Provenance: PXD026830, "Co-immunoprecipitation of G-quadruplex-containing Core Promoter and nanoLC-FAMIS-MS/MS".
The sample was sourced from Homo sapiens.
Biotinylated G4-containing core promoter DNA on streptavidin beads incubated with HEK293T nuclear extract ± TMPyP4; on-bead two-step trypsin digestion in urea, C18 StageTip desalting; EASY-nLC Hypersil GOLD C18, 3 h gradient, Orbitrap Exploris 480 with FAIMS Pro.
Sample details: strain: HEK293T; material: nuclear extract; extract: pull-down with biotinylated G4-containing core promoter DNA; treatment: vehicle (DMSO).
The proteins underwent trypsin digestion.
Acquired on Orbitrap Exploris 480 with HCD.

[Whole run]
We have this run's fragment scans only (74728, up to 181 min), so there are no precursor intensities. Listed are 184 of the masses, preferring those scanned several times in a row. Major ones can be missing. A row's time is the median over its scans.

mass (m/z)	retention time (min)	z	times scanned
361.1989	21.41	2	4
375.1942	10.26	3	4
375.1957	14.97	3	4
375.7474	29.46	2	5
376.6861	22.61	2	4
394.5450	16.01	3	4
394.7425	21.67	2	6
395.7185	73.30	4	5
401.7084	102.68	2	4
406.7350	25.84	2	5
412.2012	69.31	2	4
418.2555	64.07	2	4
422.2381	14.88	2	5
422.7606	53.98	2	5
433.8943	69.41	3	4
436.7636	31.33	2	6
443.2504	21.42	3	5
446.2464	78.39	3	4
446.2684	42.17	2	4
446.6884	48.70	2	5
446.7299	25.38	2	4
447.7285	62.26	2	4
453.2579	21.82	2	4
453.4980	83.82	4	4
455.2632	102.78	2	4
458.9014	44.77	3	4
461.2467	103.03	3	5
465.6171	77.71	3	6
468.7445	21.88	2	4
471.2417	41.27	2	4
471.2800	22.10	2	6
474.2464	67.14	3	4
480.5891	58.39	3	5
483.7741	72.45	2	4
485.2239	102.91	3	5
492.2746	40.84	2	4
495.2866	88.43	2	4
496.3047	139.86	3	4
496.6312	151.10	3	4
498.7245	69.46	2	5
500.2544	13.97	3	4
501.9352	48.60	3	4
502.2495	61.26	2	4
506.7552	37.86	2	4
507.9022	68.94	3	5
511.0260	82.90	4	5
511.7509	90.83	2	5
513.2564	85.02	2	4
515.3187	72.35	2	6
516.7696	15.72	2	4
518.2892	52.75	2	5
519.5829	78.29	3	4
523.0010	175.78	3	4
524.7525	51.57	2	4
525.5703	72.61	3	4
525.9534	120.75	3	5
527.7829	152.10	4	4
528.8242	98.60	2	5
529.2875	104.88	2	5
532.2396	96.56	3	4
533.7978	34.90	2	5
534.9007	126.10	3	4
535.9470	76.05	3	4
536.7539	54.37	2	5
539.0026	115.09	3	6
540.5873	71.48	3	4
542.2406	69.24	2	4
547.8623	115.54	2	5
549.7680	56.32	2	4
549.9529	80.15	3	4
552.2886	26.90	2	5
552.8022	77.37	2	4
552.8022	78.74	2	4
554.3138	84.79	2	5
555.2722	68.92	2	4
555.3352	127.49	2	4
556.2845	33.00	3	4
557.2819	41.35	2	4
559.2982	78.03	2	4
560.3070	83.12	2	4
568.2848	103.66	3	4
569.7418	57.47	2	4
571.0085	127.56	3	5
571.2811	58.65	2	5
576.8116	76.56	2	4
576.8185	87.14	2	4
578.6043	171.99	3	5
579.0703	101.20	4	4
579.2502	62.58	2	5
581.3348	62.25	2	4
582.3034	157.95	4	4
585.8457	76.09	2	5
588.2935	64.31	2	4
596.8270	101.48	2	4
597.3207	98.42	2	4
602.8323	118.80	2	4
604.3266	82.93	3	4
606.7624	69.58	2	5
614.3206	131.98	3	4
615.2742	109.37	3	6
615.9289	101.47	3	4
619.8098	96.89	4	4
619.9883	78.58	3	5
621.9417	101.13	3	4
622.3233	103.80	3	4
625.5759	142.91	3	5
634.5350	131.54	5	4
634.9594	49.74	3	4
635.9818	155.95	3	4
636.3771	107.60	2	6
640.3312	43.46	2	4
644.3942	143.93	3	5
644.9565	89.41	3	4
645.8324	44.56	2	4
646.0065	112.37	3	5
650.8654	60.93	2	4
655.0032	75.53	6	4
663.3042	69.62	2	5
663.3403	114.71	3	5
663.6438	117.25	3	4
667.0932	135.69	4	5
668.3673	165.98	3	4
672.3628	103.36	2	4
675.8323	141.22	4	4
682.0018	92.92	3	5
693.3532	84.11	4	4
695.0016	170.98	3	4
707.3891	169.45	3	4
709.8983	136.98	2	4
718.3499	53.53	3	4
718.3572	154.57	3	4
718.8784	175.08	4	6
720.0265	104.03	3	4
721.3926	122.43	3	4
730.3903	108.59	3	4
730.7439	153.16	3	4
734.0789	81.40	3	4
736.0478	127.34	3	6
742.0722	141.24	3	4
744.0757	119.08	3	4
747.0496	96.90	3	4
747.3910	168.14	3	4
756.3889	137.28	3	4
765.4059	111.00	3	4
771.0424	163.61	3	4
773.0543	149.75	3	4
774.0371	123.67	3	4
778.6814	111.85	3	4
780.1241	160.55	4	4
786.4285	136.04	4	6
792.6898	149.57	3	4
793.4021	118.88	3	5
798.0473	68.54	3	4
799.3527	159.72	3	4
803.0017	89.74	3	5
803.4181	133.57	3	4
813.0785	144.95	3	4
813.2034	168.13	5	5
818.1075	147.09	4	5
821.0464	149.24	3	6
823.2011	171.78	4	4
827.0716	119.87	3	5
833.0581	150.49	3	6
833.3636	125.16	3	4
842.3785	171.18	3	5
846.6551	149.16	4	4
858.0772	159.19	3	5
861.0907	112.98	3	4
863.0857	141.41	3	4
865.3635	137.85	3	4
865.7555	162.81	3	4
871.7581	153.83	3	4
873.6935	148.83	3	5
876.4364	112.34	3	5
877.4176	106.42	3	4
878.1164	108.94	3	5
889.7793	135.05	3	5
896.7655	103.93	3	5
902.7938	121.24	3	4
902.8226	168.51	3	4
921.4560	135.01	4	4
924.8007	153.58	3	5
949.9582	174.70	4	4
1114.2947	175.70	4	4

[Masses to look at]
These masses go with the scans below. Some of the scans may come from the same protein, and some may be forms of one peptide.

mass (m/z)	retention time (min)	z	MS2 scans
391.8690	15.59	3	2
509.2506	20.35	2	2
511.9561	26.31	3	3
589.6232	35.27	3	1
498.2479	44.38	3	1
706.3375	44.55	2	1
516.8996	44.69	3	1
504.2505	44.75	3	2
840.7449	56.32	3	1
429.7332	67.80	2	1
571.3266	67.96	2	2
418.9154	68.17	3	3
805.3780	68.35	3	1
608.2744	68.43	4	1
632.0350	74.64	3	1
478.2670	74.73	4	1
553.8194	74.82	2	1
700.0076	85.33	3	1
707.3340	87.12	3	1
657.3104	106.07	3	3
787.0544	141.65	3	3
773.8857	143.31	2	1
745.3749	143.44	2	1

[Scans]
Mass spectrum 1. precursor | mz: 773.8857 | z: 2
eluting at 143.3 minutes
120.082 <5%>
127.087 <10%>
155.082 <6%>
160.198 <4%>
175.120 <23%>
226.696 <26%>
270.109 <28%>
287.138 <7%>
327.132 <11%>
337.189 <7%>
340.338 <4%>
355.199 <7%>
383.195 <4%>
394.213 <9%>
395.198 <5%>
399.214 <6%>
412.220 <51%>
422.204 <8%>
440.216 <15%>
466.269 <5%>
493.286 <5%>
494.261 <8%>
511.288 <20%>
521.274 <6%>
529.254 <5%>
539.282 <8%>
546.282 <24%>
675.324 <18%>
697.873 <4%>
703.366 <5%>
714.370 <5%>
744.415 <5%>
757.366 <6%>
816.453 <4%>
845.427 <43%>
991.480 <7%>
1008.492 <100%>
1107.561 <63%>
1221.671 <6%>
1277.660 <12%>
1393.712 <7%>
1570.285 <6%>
Ranked matches:
  GPDGLVYAVEFSHR (prob. 99%)
Peak labels:
| m/z | ion |
|---|---|
| 120.082 | F immonium |
| 127.087 | a2 |
| 155.082 | b2 |
| 175.120 | y1 |
| 270.109 | b3 |
| 327.132 | b4 |
| 383.195 | int(PDGL) |
| 399.214 | y3 |
| 412.220 | a5 |
| 422.204 | b5-H2O |
| 440.216 | b5 |
| 511.288 | a6 |
| 521.274 | b6-H2O |
| 529.254 | y4-NH3 |
| 539.282 | b6 |
| 546.282 | y4 |
| 675.324 | y5 |
| 757.366 | y6-NH3 |
| 845.427 | y7 |
| 991.480 | y8-NH3 |
| 1008.492 | y8 |
| 1107.561 | y9 |
| 1277.660 | y11 |

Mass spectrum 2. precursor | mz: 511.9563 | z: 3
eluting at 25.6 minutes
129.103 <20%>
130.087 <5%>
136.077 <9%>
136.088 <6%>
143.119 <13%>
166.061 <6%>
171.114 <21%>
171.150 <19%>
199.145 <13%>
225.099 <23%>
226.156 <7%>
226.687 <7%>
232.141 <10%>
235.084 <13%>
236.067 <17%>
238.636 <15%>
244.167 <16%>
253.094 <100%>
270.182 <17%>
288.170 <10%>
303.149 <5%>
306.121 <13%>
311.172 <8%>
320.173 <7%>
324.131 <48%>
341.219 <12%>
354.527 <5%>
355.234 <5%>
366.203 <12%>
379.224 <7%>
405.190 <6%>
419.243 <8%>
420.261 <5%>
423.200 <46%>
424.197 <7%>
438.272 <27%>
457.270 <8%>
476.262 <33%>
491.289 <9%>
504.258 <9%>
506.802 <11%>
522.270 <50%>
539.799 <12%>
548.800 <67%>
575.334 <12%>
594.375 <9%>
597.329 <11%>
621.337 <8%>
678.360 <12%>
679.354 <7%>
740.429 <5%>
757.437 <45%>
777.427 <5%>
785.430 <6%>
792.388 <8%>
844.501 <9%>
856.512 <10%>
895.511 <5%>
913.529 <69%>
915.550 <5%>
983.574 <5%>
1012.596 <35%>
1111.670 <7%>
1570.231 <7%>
Ranked matches:
  DHAVVVGVYRPPPK (prob. 99%)
Peak labels:
| m/z | ion |
|---|---|
| 129.103 | y1-H2O |
| 130.087 | y1-NH3 |
| 136.077 | Y immonium |
| 171.114 | y3(2+) |
| 171.150 | int(VV-CO) |
| 199.145 | int(VV) |
| 225.099 | a2 |
| 226.156 | y2-H2O |
| 235.084 | b2-H2O |
| 244.167 | y2 |
| 253.094 | b2 |
| 270.182 | int(AVV) |
| 306.121 | b3-H2O |
| 311.172 | b6(2+) |
| 320.173 | int(YR) |
| 324.131 | b3 |
| 341.219 | y3 |
| 355.234 | int(VVVG) |
| 379.224 | y6(2+) |
| 405.190 | b4-H2O |
| 419.243 | int(VYR) |
| 420.261 | y4-H2O |
| 423.200 | b4 |
| 438.272 | y4 |
| 457.270 | y8(2+) |
| 476.262 | int(GVYR) |
| 504.258 | b5-H2O |
| 506.802 | y9(2+) |
| 522.270 | b5 |
| 539.799 | b10-H2O(2+) |
| 548.800 | b10(2+) |
| 594.375 | y5 |
| 597.329 | b11(2+) |
| 621.337 | b6 |
| 678.360 | b7 |
| 757.437 | y6 |
| 777.427 | b8 |
| 856.512 | y7 |
| 913.529 | y8 |
| 1012.596 | y9 |
| 1111.670 | y10 |

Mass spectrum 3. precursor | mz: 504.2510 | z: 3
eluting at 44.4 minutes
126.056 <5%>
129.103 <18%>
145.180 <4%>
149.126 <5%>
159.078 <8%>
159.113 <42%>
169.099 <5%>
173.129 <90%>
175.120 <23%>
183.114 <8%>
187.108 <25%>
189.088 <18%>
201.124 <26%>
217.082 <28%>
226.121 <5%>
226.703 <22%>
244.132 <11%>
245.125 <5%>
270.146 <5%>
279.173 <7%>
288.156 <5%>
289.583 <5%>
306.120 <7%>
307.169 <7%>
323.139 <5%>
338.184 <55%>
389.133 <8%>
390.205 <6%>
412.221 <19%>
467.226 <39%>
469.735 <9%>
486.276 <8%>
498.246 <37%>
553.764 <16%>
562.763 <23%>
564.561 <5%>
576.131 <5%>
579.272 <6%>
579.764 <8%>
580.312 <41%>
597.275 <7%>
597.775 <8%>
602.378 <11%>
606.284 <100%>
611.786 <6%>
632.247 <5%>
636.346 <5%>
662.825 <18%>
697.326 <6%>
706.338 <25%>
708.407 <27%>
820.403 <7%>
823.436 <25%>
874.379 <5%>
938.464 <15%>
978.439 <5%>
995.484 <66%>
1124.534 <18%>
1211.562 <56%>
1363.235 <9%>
Ranked matches:
  VSISEGDDKIEYR (prob. 99%)
Peak labels:
| m/z | ion |
|---|---|
| 159.113 | a2 |
| 169.099 | b2-H2O |
| 173.129 | int(SI-CO) |
| 175.120 | y1 |
| 183.114 | int(SI-H2O) |
| 187.108 | b2 |
| 189.088 | int(SE-CO) |
| 201.124 | int(SI) |
| 217.082 | int(SE) |
| 244.132 | int(DK) |
| 270.146 | int(SIS-H2O) |
| 288.156 | int(SIS) |
| 338.184 | y2 |
| 389.133 | int(SEGD) |
| 412.221 | y6(2+) |
| 467.226 | y3 |
| 469.735 | y7(2+) |
| 498.246 | y8(2+) |
| 553.764 | y9-H2O(2+) |
| 562.763 | y9(2+) |
| 580.312 | y4 |
| 597.275 | y10-H2O(2+) |
| 597.775 | y10-NH3(2+) |
| 606.284 | y10(2+) |
| 662.825 | y11(2+) |
| 706.338 | y12(2+) |
| 708.407 | y5 |
| 823.436 | y6 |
| 938.464 | y7 |
| 995.484 | y8 |
| 1124.534 | y9 |
| 1211.562 | y10 |

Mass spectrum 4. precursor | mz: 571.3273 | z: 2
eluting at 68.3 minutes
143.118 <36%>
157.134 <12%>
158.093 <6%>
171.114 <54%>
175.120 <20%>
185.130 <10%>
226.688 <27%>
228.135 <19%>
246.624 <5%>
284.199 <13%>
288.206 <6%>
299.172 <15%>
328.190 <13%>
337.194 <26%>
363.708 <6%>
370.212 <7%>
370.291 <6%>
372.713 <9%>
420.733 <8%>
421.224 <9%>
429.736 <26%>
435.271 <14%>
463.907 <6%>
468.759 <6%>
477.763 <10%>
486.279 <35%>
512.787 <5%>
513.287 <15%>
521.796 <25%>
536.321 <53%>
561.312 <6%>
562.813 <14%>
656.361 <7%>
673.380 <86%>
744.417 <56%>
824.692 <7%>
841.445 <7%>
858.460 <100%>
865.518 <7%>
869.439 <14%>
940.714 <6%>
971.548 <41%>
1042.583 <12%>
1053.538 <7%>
Ranked matches:
  VALNAHTFLR (prob. 99%)
Peak labels:
| m/z | ion |
|---|---|
| 143.118 | a2 |
| 157.134 | int(AL-CO) |
| 158.093 | y1-NH3 |
| 171.114 | b2 |
| 175.120 | y1 |
| 185.130 | int(AL) |
| 228.135 | int(LN) |
| 284.199 | b3 |
| 288.206 | y2 |
| 299.172 | int(ALN) |
| 328.190 | y5-H2O(2+) |
| 337.194 | y5(2+) |
| 363.708 | y6-H2O(2+) |
| 370.212 | int(ALNA) |
| 372.713 | y6(2+) |
| 420.733 | y7-H2O(2+) |
| 421.224 | y7-NH3(2+) |
| 429.736 | y7(2+) |
| 435.271 | y3 |
| 477.763 | y8-NH3(2+) |
| 486.279 | y8(2+) |
| 512.787 | y9-H2O(2+) |
| 513.287 | y9-NH3(2+) |
| 521.796 | y9(2+) |
| 536.321 | y4 |
| 562.813 | prec-NH3(2+) |
| 656.361 | y5-NH3 |
| 673.380 | y5 |
| 744.417 | y6 |
| 858.460 | y7 |
| 971.548 | y8 |
| 1042.583 | y9 |

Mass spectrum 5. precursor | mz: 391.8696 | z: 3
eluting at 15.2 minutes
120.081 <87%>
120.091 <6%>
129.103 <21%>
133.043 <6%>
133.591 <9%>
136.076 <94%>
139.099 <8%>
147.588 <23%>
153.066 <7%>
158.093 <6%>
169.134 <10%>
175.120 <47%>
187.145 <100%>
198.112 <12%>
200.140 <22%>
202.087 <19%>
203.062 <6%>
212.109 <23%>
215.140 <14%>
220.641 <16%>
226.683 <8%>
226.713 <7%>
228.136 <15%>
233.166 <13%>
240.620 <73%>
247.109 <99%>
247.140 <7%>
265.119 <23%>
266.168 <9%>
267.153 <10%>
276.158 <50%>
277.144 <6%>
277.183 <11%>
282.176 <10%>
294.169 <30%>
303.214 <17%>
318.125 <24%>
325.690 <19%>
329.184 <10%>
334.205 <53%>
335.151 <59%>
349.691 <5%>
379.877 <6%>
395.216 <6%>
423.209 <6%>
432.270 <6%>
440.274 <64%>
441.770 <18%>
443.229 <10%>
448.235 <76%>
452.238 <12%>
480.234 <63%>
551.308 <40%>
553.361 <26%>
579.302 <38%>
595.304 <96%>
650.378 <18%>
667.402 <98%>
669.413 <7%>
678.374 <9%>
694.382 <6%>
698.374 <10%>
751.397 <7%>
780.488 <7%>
Ranked matches:
  RHEGVFIC(+57.02)R (prob. 99%)
Peak labels:
| m/z | ion |
|---|---|
| 120.081 | F immonium |
| 133.043 | C(cam) immonium |
| 147.588 | b2(2+) |
| 158.093 | y1-NH3 |
| 175.120 | y1 |
| 212.109 | b3(2+) |
| 240.620 | b4(2+) |
| 276.158 | b2-H2O |
| 277.144 | b2-NH3 |
| 294.169 | b2 |
| 318.125 | y2-NH3 |
| 335.151 | y2 |
| 395.216 | a3 |
| 423.209 | b3 |
| 448.235 | y3 |
| 452.238 | a4 |
| 480.234 | b4 |
| 551.308 | a5 |
| 579.302 | b5 |
| 595.304 | y4 |
| 751.397 | y6 |

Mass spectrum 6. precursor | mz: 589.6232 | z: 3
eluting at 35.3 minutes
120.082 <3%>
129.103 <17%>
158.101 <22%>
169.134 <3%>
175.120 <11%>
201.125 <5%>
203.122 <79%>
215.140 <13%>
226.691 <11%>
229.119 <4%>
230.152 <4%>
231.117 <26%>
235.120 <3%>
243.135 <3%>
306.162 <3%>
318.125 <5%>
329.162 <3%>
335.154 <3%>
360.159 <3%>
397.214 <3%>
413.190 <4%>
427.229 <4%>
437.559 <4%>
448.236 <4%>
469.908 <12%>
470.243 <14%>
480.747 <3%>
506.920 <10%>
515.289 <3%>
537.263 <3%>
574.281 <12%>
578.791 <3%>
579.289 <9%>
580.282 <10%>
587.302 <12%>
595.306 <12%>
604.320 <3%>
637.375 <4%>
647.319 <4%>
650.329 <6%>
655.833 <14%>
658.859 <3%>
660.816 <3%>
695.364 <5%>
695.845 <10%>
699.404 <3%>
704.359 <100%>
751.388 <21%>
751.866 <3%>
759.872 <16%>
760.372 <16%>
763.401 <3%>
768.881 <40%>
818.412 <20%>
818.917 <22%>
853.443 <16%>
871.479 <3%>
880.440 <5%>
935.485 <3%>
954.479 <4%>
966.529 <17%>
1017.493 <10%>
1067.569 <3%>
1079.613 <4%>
Relative to scan 5, the neutral mass is about 593.26 Da heavier. The peaks in common include that scan's y1, y2, y3, y4 and y6.
Ranked matches:
  MVEPHRHEGVFIC(+57.02)R (prob. 99%)
Peak labels:
| m/z | ion |
|---|---|
| 120.082 | F immonium |
| 175.120 | y1 |
| 201.125 | int(VE-CO) |
| 203.122 | a2 |
| 229.119 | int(VE) |
| 231.117 | b2 |
| 235.120 | int(PH) |
| 318.125 | y2-NH3 |
| 335.154 | y2 |
| 360.159 | b3 |
| 448.236 | y3 |
| 469.908 | y11(3+) |
| 470.243 | y11(3+) M+1 |
| 578.791 | y9-NH3(2+) |
| 587.302 | y9(2+) |
| 595.306 | y4 |
| 647.319 | y10-NH3(2+) |
| 655.833 | y10(2+) |
| 695.364 | y11-H2O(2+) |
| 695.845 | y11-NH3(2+) |
| 704.359 | y11(2+) |
| 751.388 | y6 |
| 759.872 | y12-H2O(2+) |
| 760.372 | y12-NH3(2+) |
| 768.881 | y12(2+) |
| 818.412 | y13(2+) |
| 818.917 | y13(2+) M+1 |
| 880.440 | y7 |
| 1017.493 | y8 |

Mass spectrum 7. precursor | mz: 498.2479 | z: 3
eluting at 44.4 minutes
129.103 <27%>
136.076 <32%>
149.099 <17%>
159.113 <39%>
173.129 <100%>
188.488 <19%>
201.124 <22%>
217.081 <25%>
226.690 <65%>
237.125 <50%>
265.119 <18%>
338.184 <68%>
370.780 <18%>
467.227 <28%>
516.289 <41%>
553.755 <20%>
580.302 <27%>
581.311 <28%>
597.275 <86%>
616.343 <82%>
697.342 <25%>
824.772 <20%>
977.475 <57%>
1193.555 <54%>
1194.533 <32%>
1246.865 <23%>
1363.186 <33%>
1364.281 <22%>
Ranked matches:
  VSISEGD(-18.01)DKIEYR (prob. 45%)
  VSISEGDD(-18.01)KIEYR (prob. 45%)
These differ only in where the modification sits.
Peak labels (top candidate):
| m/z | ion |
|---|---|
| 136.076 | Y immonium |
| 159.113 | a2 |
| 173.129 | int(SI-CO) |
| 201.124 | int(SI) |
| 217.081 | int(SE) |
| 338.184 | y2 |
| 467.227 | y3 |
| 553.755 | y9(2+) |
| 580.302 | y4 |
| 597.275 | y10(2+) |
| 697.342 | y12(2+) |
| 977.475 | y8 |
| 1193.555 | y10 |

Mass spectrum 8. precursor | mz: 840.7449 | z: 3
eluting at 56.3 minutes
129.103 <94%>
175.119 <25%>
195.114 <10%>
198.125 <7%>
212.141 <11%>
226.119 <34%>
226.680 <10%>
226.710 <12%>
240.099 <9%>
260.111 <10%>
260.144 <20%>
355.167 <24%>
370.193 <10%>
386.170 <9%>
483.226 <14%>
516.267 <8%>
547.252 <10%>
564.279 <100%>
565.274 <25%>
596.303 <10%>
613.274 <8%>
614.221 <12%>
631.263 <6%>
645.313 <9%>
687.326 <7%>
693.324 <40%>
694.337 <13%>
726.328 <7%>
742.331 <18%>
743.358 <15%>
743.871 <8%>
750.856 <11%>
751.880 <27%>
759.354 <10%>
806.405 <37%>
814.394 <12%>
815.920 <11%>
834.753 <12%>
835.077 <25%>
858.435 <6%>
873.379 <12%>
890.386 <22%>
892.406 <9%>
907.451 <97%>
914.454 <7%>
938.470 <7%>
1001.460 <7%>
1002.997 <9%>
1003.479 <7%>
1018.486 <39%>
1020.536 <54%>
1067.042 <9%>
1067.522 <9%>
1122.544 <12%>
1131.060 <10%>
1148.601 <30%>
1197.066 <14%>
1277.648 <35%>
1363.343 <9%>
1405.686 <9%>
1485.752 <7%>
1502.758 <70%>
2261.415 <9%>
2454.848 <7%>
Ranked matches:
  KMQQENMKPQEQLTLEPYER (prob. 99%)
Peak labels:
| m/z | ion |
|---|---|
| 175.119 | y1 |
| 198.125 | int(PQ-CO) |
| 226.119 | int(PQ) |
| 260.144 | b2 |
| 370.193 | b3-H2O |
| 386.170 | int(QQE) |
| 483.226 | int(PQEQ) |
| 516.267 | b4 |
| 547.252 | y4-NH3 |
| 564.279 | y4 |
| 596.303 | int(PQEQL) |
| 645.313 | b5 |
| 693.324 | y5 |
| 694.337 | y11-H2O(2+) |
| 742.331 | b6-NH3 |
| 743.358 | y12-NH3(2+) |
| 750.856 | b12(2+) |
| 751.880 | y12(2+) |
| 759.354 | b6 |
| 806.405 | y6 |
| 815.920 | y13(2+) |
| 834.753 | prec-H2O(3+) |
| 835.077 | prec-NH3(3+) |
| 890.386 | b7 |
| 907.451 | y7 |
| 914.454 | b15(2+) |
| 938.470 | y15(2+) |
| 1001.460 | b8-NH3 |
| 1002.997 | y16(2+) |
| 1018.486 | b8 |
| 1020.536 | y8 |
| 1122.544 | y18-NH3(2+) |
| 1131.060 | y18(2+) |
| 1148.601 | y9 |
| 1277.648 | y10 |
| 1405.686 | y11 |
| 1502.758 | y12 |

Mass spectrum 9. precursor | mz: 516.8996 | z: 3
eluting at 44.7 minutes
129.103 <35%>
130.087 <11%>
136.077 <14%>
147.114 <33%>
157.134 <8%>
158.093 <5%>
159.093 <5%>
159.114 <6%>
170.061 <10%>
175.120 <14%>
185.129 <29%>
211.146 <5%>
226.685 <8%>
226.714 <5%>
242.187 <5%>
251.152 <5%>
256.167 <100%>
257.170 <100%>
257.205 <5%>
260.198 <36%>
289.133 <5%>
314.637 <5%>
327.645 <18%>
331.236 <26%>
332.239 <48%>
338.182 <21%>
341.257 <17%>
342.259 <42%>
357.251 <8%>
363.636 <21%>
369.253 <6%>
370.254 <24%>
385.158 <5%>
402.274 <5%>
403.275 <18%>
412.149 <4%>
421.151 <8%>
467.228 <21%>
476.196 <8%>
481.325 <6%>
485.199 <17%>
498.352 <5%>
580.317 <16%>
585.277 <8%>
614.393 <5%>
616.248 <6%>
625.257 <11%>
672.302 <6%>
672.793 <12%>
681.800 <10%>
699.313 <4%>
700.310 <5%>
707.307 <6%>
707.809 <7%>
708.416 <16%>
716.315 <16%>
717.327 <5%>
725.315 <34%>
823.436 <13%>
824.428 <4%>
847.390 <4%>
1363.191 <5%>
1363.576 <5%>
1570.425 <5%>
Against scan 3, this peptide measures about 37.95 Da heavier. The peaks in common include that scan's y1, y2, y3, y4 and y6. Moved by the same mass, divided by the ion's charge: that scan's y10(2+) to 625.257, y11(2+) to 681.800, y12(2+) to 725.315.
Ranked matches:
  VSISEGDDKIEYR with a calcium ion in place of two protons (+37.947 Da); the site is not settled (prob. 90%)
Peak labels:
| m/z | ion |
|---|---|
| 136.077 | Y immonium |
| 158.093 | y1-NH3 |
| 159.114 | a2 |
| 175.120 | y1 |
| 338.182 | y2 |
| 467.228 | y3 |
| 476.196 | b9-H2O(2+) |
| 485.199 | b9(2+) |
| 580.317 | y4 |
| 616.248 | y10-H2O(2+) |
| 625.257 | y10(2+) |
| 672.793 | y11-H2O(2+) |
| 681.800 | y11(2+) |
| 716.315 | y12-H2O(2+) |
| 725.315 | y12(2+) |
| 823.436 | y6 |

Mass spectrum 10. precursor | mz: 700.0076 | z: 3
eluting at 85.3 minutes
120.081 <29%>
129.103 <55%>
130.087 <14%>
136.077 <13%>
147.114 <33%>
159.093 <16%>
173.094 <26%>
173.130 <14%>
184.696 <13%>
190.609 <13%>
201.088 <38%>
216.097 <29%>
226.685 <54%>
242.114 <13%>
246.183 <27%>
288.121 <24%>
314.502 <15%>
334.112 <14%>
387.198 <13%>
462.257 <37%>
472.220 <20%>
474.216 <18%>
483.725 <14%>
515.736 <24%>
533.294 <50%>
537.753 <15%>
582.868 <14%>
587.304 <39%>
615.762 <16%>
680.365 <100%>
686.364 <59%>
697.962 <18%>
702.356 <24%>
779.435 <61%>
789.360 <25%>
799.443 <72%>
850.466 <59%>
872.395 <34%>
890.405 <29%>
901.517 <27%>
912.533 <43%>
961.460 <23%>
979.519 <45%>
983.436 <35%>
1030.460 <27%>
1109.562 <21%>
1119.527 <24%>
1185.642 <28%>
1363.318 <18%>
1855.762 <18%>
Ranked matches:
  KANC(+57.02)IDSTASAEAVFASEVK (prob. 99%)
Peak labels:
| m/z | ion |
|---|---|
| 120.081 | F immonium |
| 129.103 | y1-H2O |
| 130.087 | y1-NH3 |
| 147.114 | y1 |
| 173.094 | int(TA) |
| 201.088 | int(AE) |
| 246.183 | y2 |
| 288.121 | int(SAE) |
| 462.257 | y4 |
| 472.220 | b9-H2O(2+) |
| 474.216 | b4 |
| 515.736 | b10-H2O(2+) |
| 533.294 | y5 |
| 587.304 | b5 |
| 680.365 | y6 |
| 779.435 | y7 |
| 789.360 | b7 |
| 850.466 | y8 |
| 872.395 | b8-H2O |
| 890.405 | b8 |
| 961.460 | b9 |
| 979.519 | y9 |
| 1030.460 | b10-H2O |
| 1119.527 | b11 |

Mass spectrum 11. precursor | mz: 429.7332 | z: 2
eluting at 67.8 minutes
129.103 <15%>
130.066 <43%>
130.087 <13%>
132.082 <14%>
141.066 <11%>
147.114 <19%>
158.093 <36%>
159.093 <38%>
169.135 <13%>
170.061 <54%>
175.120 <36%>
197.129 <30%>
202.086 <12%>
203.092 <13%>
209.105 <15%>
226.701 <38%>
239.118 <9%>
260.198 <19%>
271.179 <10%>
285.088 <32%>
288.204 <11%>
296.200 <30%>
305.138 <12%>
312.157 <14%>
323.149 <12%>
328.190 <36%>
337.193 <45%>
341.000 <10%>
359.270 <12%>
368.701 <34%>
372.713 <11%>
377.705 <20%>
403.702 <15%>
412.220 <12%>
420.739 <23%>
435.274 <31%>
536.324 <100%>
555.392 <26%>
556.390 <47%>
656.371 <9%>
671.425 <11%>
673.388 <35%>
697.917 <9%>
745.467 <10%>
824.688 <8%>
Against scan 4, this peptide measures about 283.19 Da lighter. Recurring here: scan 4's y1, y2, y3, y4, y5, y5(2+) and y6(2+).
Ranked matches:
  NAHTFLR (prob. 99%)
Peak labels:
| m/z | ion |
|---|---|
| 158.093 | a2 |
| 175.120 | y1 |
| 271.179 | y2-NH3 |
| 288.204 | y2 |
| 305.138 | b3-H2O |
| 323.149 | b3 |
| 328.190 | y5-H2O(2+) |
| 337.193 | y5(2+) |
| 372.713 | y6(2+) |
| 435.274 | y3 |
| 536.324 | y4 |
| 673.388 | y5 |

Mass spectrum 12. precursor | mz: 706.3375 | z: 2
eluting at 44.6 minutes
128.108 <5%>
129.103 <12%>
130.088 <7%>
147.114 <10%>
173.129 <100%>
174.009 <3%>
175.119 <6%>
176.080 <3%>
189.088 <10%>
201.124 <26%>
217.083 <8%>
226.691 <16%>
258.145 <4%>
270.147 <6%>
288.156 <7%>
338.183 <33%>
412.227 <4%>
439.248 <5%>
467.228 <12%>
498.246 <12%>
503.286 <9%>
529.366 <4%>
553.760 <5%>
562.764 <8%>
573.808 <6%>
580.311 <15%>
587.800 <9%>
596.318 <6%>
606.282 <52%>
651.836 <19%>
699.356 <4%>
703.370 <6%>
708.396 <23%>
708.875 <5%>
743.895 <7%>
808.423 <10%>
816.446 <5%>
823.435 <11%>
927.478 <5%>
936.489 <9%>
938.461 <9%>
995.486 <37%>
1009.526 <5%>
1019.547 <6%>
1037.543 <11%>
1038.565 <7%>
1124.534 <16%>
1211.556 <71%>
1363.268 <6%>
Relative to scan 3, this peptide measures about 99.07 Da lighter. Shared peaks include scan 3's y6, y7, y8, y8(2+), y9, y9(2+), y10 and y10(2+).
Ranked matches:
  SISEGDDKIEYR (prob. 99%)
Peak labels:
| m/z | ion |
|---|---|
| 173.129 | a2 |
| 175.119 | y1 |
| 189.088 | int(SE-CO) |
| 201.124 | b2 |
| 217.083 | int(SE) |
| 270.147 | b3-H2O |
| 288.156 | b3 |
| 338.183 | y2 |
| 467.228 | y3 |
| 498.246 | y8(2+) |
| 553.760 | y9-H2O(2+) |
| 562.764 | y9(2+) |
| 580.311 | y4 |
| 606.282 | y10(2+) |
| 823.435 | y6 |
| 938.461 | y7 |
| 995.486 | y8 |
| 1124.534 | y9 |
| 1211.556 | y10 |

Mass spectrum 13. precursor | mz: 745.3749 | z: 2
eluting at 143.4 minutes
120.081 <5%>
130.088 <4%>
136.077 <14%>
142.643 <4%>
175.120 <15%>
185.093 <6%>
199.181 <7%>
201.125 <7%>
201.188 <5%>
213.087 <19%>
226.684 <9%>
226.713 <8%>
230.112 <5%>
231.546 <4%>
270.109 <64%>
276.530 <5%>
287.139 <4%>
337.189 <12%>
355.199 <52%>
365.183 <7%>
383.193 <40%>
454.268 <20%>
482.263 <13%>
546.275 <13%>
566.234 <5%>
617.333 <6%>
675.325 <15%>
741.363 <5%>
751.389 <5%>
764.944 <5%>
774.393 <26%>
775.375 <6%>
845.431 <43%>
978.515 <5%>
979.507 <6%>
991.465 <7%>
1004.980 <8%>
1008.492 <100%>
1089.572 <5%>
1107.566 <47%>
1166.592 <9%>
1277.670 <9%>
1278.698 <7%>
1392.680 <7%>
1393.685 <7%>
Relative to scan 1, this peptide measures about 57.02 Da lighter. Shared peaks include scan 1's y1, y4, y5, y7, y8, y9 and y11. Shifted by that mass: that scan's b3 to 213.087 (b2 here), b4 to 270.109 (b3 here), b5 to 383.193 (b4 here), b6 to 482.263 (b5 here).
Ranked matches:
  PDGLVYAVEFSHR (prob. 99%)
Peak labels:
| m/z | ion |
|---|---|
| 120.081 | F immonium |
| 136.077 | Y immonium |
| 175.120 | y1 |
| 185.093 | a2 |
| 213.087 | b2 |
| 270.109 | b3 |
| 355.199 | a4 |
| 365.183 | b4-H2O |
| 383.193 | b4 |
| 454.268 | a5 |
| 482.263 | b5 |
| 546.275 | y4 |
| 675.325 | y5 |
| 774.393 | y6 |
| 845.431 | y7 |
| 991.465 | y8-NH3 |
| 1008.492 | y8 |
| 1107.566 | y9 |
| 1277.670 | y11 |

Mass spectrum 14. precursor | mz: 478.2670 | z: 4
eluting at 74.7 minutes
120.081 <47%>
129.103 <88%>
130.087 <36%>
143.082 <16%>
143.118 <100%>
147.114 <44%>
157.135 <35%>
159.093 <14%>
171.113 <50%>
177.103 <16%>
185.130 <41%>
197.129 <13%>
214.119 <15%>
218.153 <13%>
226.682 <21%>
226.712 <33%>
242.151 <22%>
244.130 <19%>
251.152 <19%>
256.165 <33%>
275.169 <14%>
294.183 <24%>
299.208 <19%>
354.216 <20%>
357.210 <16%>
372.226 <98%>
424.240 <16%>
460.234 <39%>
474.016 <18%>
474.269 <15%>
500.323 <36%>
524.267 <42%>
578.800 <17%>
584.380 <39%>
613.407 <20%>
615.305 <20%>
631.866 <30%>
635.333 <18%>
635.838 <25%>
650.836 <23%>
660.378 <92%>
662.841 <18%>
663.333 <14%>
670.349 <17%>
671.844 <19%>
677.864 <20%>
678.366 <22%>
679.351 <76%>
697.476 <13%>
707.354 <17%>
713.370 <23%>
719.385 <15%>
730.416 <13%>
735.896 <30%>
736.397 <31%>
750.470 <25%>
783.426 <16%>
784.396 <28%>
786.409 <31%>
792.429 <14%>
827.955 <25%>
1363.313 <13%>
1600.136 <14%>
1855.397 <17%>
Ranked matches:
  LAAAILGGVDQIHIKPGAK plus a calcium ion in place of two protons (+37.947 Da), site not determined (prob. 90%)
Peak labels:
| m/z | ion |
|---|---|
| 129.103 | y1-H2O |
| 130.087 | y1-NH3 |
| 147.114 | y1 |
| 157.135 | a2 |
| 185.130 | b2 |
| 214.119 | int(AAA) |
| 218.153 | y2 |
| 242.151 | y5-NH3(2+) |
| 256.165 | b3 |
| 275.169 | y3 |
| 354.216 | y4-H2O |
| 372.226 | y4 |
| 474.016 | prec-NH3(4+) |
| 474.269 | prec-NH3(4+) M+1 |
| 500.323 | y5 |
| 613.407 | y6 |
| 650.836 | y12(2+) |
| 670.349 | y13-H2O(2+) |
| 679.351 | y13(2+) |
| 735.896 | y14(2+) |
| 736.397 | y14(2+) M+1 |
| 750.470 | y7 |
| 783.426 | y15-H2O(2+) |
| 792.429 | y15(2+) |
| 827.955 | y16(2+) |

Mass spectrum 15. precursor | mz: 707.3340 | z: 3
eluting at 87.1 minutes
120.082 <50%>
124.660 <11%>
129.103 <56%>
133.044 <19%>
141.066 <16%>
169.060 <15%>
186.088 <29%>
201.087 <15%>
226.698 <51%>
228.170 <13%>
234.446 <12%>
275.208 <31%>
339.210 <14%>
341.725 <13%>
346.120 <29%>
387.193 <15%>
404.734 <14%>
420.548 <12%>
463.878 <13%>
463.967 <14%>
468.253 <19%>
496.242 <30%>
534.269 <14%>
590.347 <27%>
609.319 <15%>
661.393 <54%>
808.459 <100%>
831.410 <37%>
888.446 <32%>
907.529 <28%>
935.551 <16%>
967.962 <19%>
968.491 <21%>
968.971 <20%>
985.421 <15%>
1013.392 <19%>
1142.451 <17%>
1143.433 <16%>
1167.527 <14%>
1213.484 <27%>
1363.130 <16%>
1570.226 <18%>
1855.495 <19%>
Ranked matches:
  ANC(+57.02)IDSTASAEAVFASEVKK and a sodium ion in place of a proton (+21.982 Da), position not fixed by the fragments (prob. 90%)
Peak labels:
| m/z | ion |
|---|---|
| 120.082 | F immonium |
| 129.103 | y1-H2O |
| 133.044 | C(cam) immonium |
| 169.060 | b2-NH3 |
| 186.088 | b2 |
| 201.087 | int(AE) |
| 228.170 | int(VK) |
| 275.208 | y2 |
| 346.120 | b3 |
| 387.193 | int(ASEV) |
| 404.734 | y7(2+) |
| 590.347 | y5 |
| 661.393 | y6 |
| 808.459 | y7 |
| 831.410 | y16(2+) |
| 907.529 | y8 |
| 967.962 | y18(2+) |
| 1013.392 | b10 |
| 1142.451 | b11 |
| 1213.484 | b12 |

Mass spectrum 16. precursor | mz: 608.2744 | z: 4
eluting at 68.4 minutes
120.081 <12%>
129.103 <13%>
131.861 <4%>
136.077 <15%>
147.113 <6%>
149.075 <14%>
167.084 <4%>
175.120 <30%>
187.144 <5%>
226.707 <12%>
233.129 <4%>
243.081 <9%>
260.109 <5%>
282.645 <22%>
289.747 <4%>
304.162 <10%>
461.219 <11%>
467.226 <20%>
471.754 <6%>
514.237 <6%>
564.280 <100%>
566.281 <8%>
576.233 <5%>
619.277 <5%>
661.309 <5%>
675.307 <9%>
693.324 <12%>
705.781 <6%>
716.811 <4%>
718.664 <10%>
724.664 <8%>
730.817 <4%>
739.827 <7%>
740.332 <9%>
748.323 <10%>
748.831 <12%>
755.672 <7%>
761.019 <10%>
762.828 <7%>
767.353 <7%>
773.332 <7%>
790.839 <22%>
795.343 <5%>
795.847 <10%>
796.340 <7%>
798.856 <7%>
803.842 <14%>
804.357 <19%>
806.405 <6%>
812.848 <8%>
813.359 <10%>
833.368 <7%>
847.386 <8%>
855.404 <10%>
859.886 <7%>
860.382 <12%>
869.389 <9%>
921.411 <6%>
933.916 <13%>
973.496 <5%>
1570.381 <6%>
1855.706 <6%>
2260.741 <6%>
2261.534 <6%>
Ranked matches:
  MQQENMKPQEQLTLEPYER plus a calcium ion in place of two protons (+37.947 Da), site not determined (prob. 40%)
  anything else (prob. 60%)
Peak labels:
| m/z | ion |
|---|---|
| 136.077 | Y immonium |
| 175.120 | y1 |
| 243.081 | b2-NH3 |
| 260.109 | b2 |
| 282.645 | y4(2+) |
| 304.162 | y2 |
| 467.226 | y3 |
| 564.280 | y4 |
| 675.307 | y5-H2O |
| 693.324 | y5 |
| 705.781 | b11(2+) |
| 803.842 | b13-H2O(2+) |
| 806.405 | y6 |
| 812.848 | b13(2+) |
| 860.382 | b14-H2O(2+) |
| 869.389 | b14(2+) |
| 933.916 | b15(2+) |

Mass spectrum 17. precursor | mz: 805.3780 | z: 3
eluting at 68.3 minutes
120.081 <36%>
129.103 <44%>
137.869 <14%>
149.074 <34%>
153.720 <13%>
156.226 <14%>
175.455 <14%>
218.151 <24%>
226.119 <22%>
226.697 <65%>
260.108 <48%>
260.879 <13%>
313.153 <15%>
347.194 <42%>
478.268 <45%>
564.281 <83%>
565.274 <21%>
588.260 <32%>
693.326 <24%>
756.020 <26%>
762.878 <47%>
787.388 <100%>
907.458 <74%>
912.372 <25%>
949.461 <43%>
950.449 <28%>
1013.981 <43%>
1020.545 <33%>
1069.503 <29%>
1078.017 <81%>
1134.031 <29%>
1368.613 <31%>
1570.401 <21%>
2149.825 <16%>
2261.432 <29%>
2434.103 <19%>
Ranked matches:
  MQQENMKPQEQLTLEPYER with a sodium ion in place of a proton (+21.982 Da); the site is not settled (prob. 40%)
  anything else (prob. 60%)
Peak labels:
| m/z | ion |
|---|---|
| 260.108 | b2 |
| 564.281 | y4 |
| 693.326 | y5 |
| 762.878 | y12(2+) |
| 907.458 | y7 |
| 949.461 | y15(2+) |
| 1013.981 | y16(2+) |
| 1020.545 | y8 |
| 1069.503 | y17-NH3(2+) |
| 1078.017 | y17(2+) |

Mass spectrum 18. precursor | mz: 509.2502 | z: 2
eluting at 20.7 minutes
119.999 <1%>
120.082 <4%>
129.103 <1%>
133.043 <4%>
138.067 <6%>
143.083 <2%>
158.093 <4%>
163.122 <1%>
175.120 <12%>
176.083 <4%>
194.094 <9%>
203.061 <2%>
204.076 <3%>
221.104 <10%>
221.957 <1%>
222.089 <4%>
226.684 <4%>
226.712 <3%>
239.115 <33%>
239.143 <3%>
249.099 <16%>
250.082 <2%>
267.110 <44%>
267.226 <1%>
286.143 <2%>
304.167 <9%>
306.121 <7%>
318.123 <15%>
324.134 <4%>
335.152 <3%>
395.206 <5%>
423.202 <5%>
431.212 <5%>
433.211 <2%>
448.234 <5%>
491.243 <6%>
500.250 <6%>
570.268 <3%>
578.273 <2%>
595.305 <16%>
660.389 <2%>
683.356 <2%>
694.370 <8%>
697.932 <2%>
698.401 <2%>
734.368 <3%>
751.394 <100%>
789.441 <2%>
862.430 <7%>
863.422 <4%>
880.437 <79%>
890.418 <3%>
Against scan 5, the neutral mass is about 156.10 Da lighter. Shared peaks include scan 5's y1, y2, y3, y4 and y6. Shifted by that mass: that scan's b3 to 267.110 (b2 here), b4 to 324.134 (b3 here), b5 to 423.202 (b4 here).
Ranked matches:
  HEGVFIC(+57.02)R (prob. 99%)
Peak labels:
| m/z | ion |
|---|---|
| 120.082 | F immonium |
| 133.043 | C(cam) immonium |
| 158.093 | y1-NH3 |
| 175.120 | y1 |
| 239.115 | a2 |
| 249.099 | b2-H2O |
| 267.110 | b2 |
| 286.143 | int(EGV) |
| 304.167 | int(GVF) |
| 306.121 | b3-H2O |
| 318.123 | y2-NH3 |
| 324.134 | b3 |
| 335.152 | y2 |
| 395.206 | a4 |
| 423.202 | b4 |
| 431.212 | y3-NH3 |
| 433.211 | int(EGVF) |
| 448.234 | y3 |
| 500.250 | prec-H2O(2+) |
| 570.268 | b5 |
| 578.273 | y4-NH3 |
| 595.305 | y4 |
| 683.356 | b6 |
| 694.370 | y5 |
| 734.368 | y6-NH3 |
| 751.394 | y6 |
| 862.430 | y7-H2O |
| 863.422 | y7-NH3 |
| 880.437 | y7 |

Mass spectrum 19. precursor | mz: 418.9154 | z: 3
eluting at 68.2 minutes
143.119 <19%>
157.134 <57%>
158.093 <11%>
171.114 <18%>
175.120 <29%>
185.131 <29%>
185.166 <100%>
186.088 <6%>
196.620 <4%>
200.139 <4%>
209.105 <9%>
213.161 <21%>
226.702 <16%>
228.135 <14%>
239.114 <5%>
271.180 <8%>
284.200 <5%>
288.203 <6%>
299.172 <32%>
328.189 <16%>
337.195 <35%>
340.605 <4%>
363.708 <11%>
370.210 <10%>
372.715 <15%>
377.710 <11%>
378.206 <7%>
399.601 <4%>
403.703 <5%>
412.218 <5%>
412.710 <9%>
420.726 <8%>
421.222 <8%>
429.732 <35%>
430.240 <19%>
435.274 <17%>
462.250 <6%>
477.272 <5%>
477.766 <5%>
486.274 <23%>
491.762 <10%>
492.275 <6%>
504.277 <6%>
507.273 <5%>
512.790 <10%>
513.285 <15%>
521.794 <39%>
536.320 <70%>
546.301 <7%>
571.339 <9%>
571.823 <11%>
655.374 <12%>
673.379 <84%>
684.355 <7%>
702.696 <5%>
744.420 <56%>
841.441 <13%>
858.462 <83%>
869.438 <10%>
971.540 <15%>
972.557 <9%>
Against scan 4, this peptide measures about 113.08 Da heavier. Shared peaks include that scan's y5(2+), y6, y6(2+), y7, y7(2+), y8, y8(2+) and y9(2+). Shifted by that mass: that scan's b2 to 284.200 (b3 here).
Ranked matches:
  IVALNAHTFLR (prob. 99%)
Peak labels:
| m/z | ion |
|---|---|
| 143.119 | int(VA-CO) |
| 158.093 | y1-NH3 |
| 171.114 | int(VA) |
| 175.120 | y1 |
| 185.166 | a2 |
| 186.088 | int(NA) |
| 200.139 | int(LN-CO) |
| 209.105 | int(AH) |
| 213.161 | b2 |
| 228.135 | int(LN) |
| 239.114 | int(HT) |
| 271.180 | y2-NH3 |
| 284.200 | b3 |
| 288.203 | y2 |
| 299.172 | int(ALN) |
| 328.189 | y5-H2O(2+) |
| 337.195 | y5(2+) |
| 363.708 | y6-H2O(2+) |
| 370.210 | int(ALNA) |
| 372.715 | y6(2+) |
| 420.726 | y7-H2O(2+) |
| 421.222 | y7-NH3(2+) |
| 429.732 | y7(2+) |
| 435.274 | y3 |
| 477.272 | y8-H2O(2+) |
| 477.766 | y8-NH3(2+) |
| 486.274 | y8(2+) |
| 512.790 | y9-H2O(2+) |
| 513.285 | y9-NH3(2+) |
| 521.794 | y9(2+) |
| 536.320 | y4 |
| 571.339 | y10(2+) |
| 655.374 | y5-H2O |
| 673.379 | y5 |
| 744.420 | y6 |
| 841.441 | y7-NH3 |
| 858.462 | y7 |
| 971.540 | y8 |

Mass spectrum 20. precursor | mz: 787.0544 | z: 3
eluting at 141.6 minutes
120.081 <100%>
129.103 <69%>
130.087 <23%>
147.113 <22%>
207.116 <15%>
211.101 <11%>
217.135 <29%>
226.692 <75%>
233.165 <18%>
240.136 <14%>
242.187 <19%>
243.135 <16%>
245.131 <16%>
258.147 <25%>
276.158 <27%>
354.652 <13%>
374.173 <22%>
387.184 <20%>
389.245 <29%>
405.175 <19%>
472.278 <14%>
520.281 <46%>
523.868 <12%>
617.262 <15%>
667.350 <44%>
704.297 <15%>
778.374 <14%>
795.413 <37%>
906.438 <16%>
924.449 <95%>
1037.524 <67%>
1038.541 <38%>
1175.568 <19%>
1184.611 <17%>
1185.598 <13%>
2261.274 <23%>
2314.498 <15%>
Ranked matches:
  LKTEPFEENSFLEQFMIEK (prob. 99%)
Peak labels:
| m/z | ion |
|---|---|
| 120.081 | F immonium |
| 129.103 | y1-H2O |
| 130.087 | y1-NH3 |
| 147.113 | y1 |
| 217.135 | int(PF-CO) |
| 242.187 | b2 |
| 243.135 | int(LE) |
| 245.131 | int(PF) |
| 258.147 | y2-H2O |
| 276.158 | y2 |
| 374.173 | int(EPF) |
| 389.245 | y3 |
| 405.175 | int(EQF) |
| 472.278 | b4 |
| 520.281 | y4 |
| 617.262 | int(PFEEN) |
| 667.350 | y5 |
| 778.374 | y6-NH3 |
| 795.413 | y6 |
| 906.438 | y7-H2O |
| 924.449 | y7 |
| 1037.524 | y8 |
| 1175.568 | b10 |
| 1184.611 | y9 |

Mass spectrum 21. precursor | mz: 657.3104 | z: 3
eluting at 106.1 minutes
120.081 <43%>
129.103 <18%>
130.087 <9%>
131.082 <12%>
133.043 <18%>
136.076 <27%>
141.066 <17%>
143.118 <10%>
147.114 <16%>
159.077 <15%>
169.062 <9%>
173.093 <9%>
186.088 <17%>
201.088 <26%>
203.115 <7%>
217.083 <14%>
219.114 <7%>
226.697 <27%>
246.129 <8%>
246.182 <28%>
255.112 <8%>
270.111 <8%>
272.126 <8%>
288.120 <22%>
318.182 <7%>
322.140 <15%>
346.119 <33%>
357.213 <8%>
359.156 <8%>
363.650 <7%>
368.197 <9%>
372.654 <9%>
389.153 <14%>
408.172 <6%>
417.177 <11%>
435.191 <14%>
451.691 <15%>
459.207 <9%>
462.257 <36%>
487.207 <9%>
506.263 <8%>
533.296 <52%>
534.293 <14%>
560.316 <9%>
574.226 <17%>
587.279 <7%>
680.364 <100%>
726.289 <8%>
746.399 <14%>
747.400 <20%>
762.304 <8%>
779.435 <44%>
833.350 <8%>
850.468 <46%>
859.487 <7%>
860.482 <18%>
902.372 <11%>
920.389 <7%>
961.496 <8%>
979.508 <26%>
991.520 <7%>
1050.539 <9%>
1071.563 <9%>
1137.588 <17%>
Compared with scan 10, the neutral mass is about 128.09 Da lighter. Recurring here: that scan's y1, y2, y4, y5, y6, y7, y8 and y9. Moved by the same mass: scan 10's b4 to 346.119 (b3 here), b5 to 459.207 (b4 here), b8 to 762.304 (b7 here), b9 to 833.350 (b8 here).
Ranked matches:
  ANC(+57.02)IDSTASAEAVFASEVK (prob. 99%)
Peak labels:
| m/z | ion |
|---|---|
| 120.081 | F immonium |
| 129.103 | y1-H2O |
| 130.087 | y1-NH3 |
| 131.082 | int(AS-CO) |
| 133.043 | C(cam) immonium |
| 141.066 | int(AS-H2O) |
| 147.114 | y1 |
| 159.077 | int(AS) |
| 169.062 | b2-NH3 |
| 173.093 | int(TA) |
| 186.088 | b2 |
| 201.088 | int(AE) |
| 217.083 | int(SE) |
| 219.114 | int(FA) |
| 246.182 | y2 |
| 270.111 | int(SAE-H2O) |
| 272.126 | int(AEA) |
| 288.120 | int(SAE) |
| 318.182 | int(AVF) |
| 346.119 | b3 |
| 357.213 | y3-H2O |
| 359.156 | int(ASAE) |
| 389.153 | int(C(+57.02)ID) |
| 435.191 | int(FASE) |
| 459.207 | b4 |
| 462.257 | y4 |
| 533.296 | y5 |
| 574.226 | b5 |
| 680.364 | y6 |
| 762.304 | b7 |
| 779.435 | y7 |
| 833.350 | b8 |
| 850.468 | y8 |
| 902.372 | b9-H2O |
| 920.389 | b9 |
| 961.496 | y9-H2O |
| 979.508 | y9 |
| 1050.539 | y10 |
| 1137.588 | y11 |

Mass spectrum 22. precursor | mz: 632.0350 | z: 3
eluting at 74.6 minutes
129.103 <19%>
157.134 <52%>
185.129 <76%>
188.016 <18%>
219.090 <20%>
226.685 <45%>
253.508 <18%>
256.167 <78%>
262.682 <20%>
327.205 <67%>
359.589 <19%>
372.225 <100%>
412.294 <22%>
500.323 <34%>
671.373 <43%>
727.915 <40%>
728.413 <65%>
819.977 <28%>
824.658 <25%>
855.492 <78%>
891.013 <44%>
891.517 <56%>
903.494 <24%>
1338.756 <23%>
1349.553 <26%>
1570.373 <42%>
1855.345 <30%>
Compared with scan 14, the neutral mass is about 15.96 Da lighter. Shared peaks include that scan's b2, b3, y4 and y5. Moved by the same mass, divided by the ion's charge: that scan's y13(2+) to 671.373, y14(2+) to 727.915, y16(2+) to 819.977.
Ranked matches:
  LAAAILGGVDQIHIKPGAK with a sodium ion in place of a proton (+21.982 Da) (unlocalised) (prob. 90%)
Peak labels:
| m/z | ion |
|---|---|
| 129.103 | y1-H2O |
| 157.134 | a2 |
| 185.129 | b2 |
| 256.167 | b3 |
| 327.205 | b4 |
| 372.225 | y4 |
| 500.323 | y5 |
| 671.373 | y13(2+) |
| 727.915 | y14(2+) |
| 728.413 | y14(2+) M+1 |
| 819.977 | y16(2+) |
| 855.492 | y17(2+) |
| 891.013 | y18(2+) |
| 891.517 | y18(2+) M+1 |
| 903.494 | b10 |

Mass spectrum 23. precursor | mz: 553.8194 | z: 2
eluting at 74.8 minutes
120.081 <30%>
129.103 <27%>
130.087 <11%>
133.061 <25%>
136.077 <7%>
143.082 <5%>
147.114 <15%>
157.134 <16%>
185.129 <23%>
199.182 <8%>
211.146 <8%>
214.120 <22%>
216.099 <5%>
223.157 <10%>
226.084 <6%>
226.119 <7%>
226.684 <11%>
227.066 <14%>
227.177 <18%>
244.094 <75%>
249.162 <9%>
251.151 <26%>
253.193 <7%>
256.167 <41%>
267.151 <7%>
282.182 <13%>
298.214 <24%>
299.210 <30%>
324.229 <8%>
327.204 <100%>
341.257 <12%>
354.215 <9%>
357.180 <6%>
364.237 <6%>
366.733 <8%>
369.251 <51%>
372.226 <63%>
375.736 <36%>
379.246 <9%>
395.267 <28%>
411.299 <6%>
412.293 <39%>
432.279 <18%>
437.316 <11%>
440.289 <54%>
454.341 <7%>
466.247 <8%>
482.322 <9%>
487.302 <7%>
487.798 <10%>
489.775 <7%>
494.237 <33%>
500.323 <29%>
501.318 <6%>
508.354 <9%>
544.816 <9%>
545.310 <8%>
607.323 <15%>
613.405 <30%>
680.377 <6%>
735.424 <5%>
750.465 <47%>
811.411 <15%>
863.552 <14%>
Against scan 14, this peptide measures about 803.41 Da lighter. Recurring here: that scan's y1, y4, y5, y6 and y7.
Ranked matches:
  DQIHIKPGAK (prob. 99%)
Peak labels:
| m/z | ion |
|---|---|
| 129.103 | y1-H2O |
| 130.087 | y1-NH3 |
| 147.114 | y1 |
| 216.099 | a2 |
| 226.084 | b2-H2O |
| 226.119 | int(PGA) |
| 227.066 | b2-NH3 |
| 244.094 | b2 |
| 354.215 | y4-H2O |
| 357.180 | b3 |
| 364.237 | int(IHI) |
| 372.226 | y4 |
| 375.736 | y7(2+) |
| 379.246 | int(HIK) |
| 432.279 | y8(2+) |
| 487.798 | y9-NH3(2+) |
| 494.237 | b4 |
| 500.323 | y5 |
| 544.816 | prec-H2O(2+) |
| 545.310 | prec-NH3(2+) |
| 607.323 | b5 |
| 613.405 | y6 |
| 735.424 | b6 |
| 750.465 | y7 |
| 863.552 | y8 |

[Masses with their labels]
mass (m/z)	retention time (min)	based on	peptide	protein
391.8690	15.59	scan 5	RHEGVFIC(+57.02)R	FBL
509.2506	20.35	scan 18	HEGVFIC(+57.02)R	FBL
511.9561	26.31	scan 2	DHAVVVGVYRPPPK	FBL
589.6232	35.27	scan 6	MVEPHRHEGVFIC(+57.02)R	FBL
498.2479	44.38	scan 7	VSISEGD(-18.01)DKIEYR (site uncertain)	FBL
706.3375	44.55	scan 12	SISEGDDKIEYR	FBL
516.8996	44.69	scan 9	VSISEGDDKIEYR, carrying a calcium ion in place of two protons (+37.947 Da) at an undetermined site	FBL
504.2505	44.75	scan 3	VSISEGDDKIEYR	FBL
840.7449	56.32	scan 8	KMQQENMKPQEQLTLEPYER	FBL
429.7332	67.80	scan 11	NAHTFLR	FBL (or a close relative)
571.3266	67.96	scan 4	VALNAHTFLR	FBL (or a close relative)
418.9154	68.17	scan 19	IVALNAHTFLR	FBL (or a close relative)
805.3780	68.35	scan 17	MQQENMKPQEQLTLEPYER with a sodium ion in place of a proton (+21.982 Da) (unlocalised) (only a guess)	FBL, if the peptide is right
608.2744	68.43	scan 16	MQQENMKPQEQLTLEPYER and a calcium ion in place of two protons (+37.947 Da), position not fixed by the fragments (only a guess)	FBL, if the peptide is right
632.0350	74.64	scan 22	LAAAILGGVDQIHIKPGAK plus a sodium ion in place of a proton (+21.982 Da), site not determined	FBL
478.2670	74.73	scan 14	LAAAILGGVDQIHIKPGAK plus a calcium ion in place of two protons (+37.947 Da), site not determined	FBL
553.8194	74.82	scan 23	DQIHIKPGAK	FBL
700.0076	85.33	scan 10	KANC(+57.02)IDSTASAEAVFASEVK	FBL
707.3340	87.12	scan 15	ANC(+57.02)IDSTASAEAVFASEVKK with a sodium ion in place of a proton (+21.982 Da) (unlocalised)	FBL
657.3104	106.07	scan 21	ANC(+57.02)IDSTASAEAVFASEVK	FBL
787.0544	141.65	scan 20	LKTEPFEENSFLEQFMIEK	NHEJ1
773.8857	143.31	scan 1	GPDGLVYAVEFSHR	FBL (or a close relative)
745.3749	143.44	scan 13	PDGLVYAVEFSHR	FBL (or a close relative)

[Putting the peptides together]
- Scans 1, 2, 3, 4, 5, 6, 7, 8, 9, 10, 11, 12, 13, 14, 15, 18, 19, 21, 22 and 23: 17 peptides of rRNA 2'-O-methyltransferase fibrillarin (FBL, P22087). These scans cover residues 87-100, 123-135, 144-162, 182-195, 245-255 and 265-318 of its 321 residues. 5 of the peptides could also come from a close relative. Scans 16 and 17 may belong here too.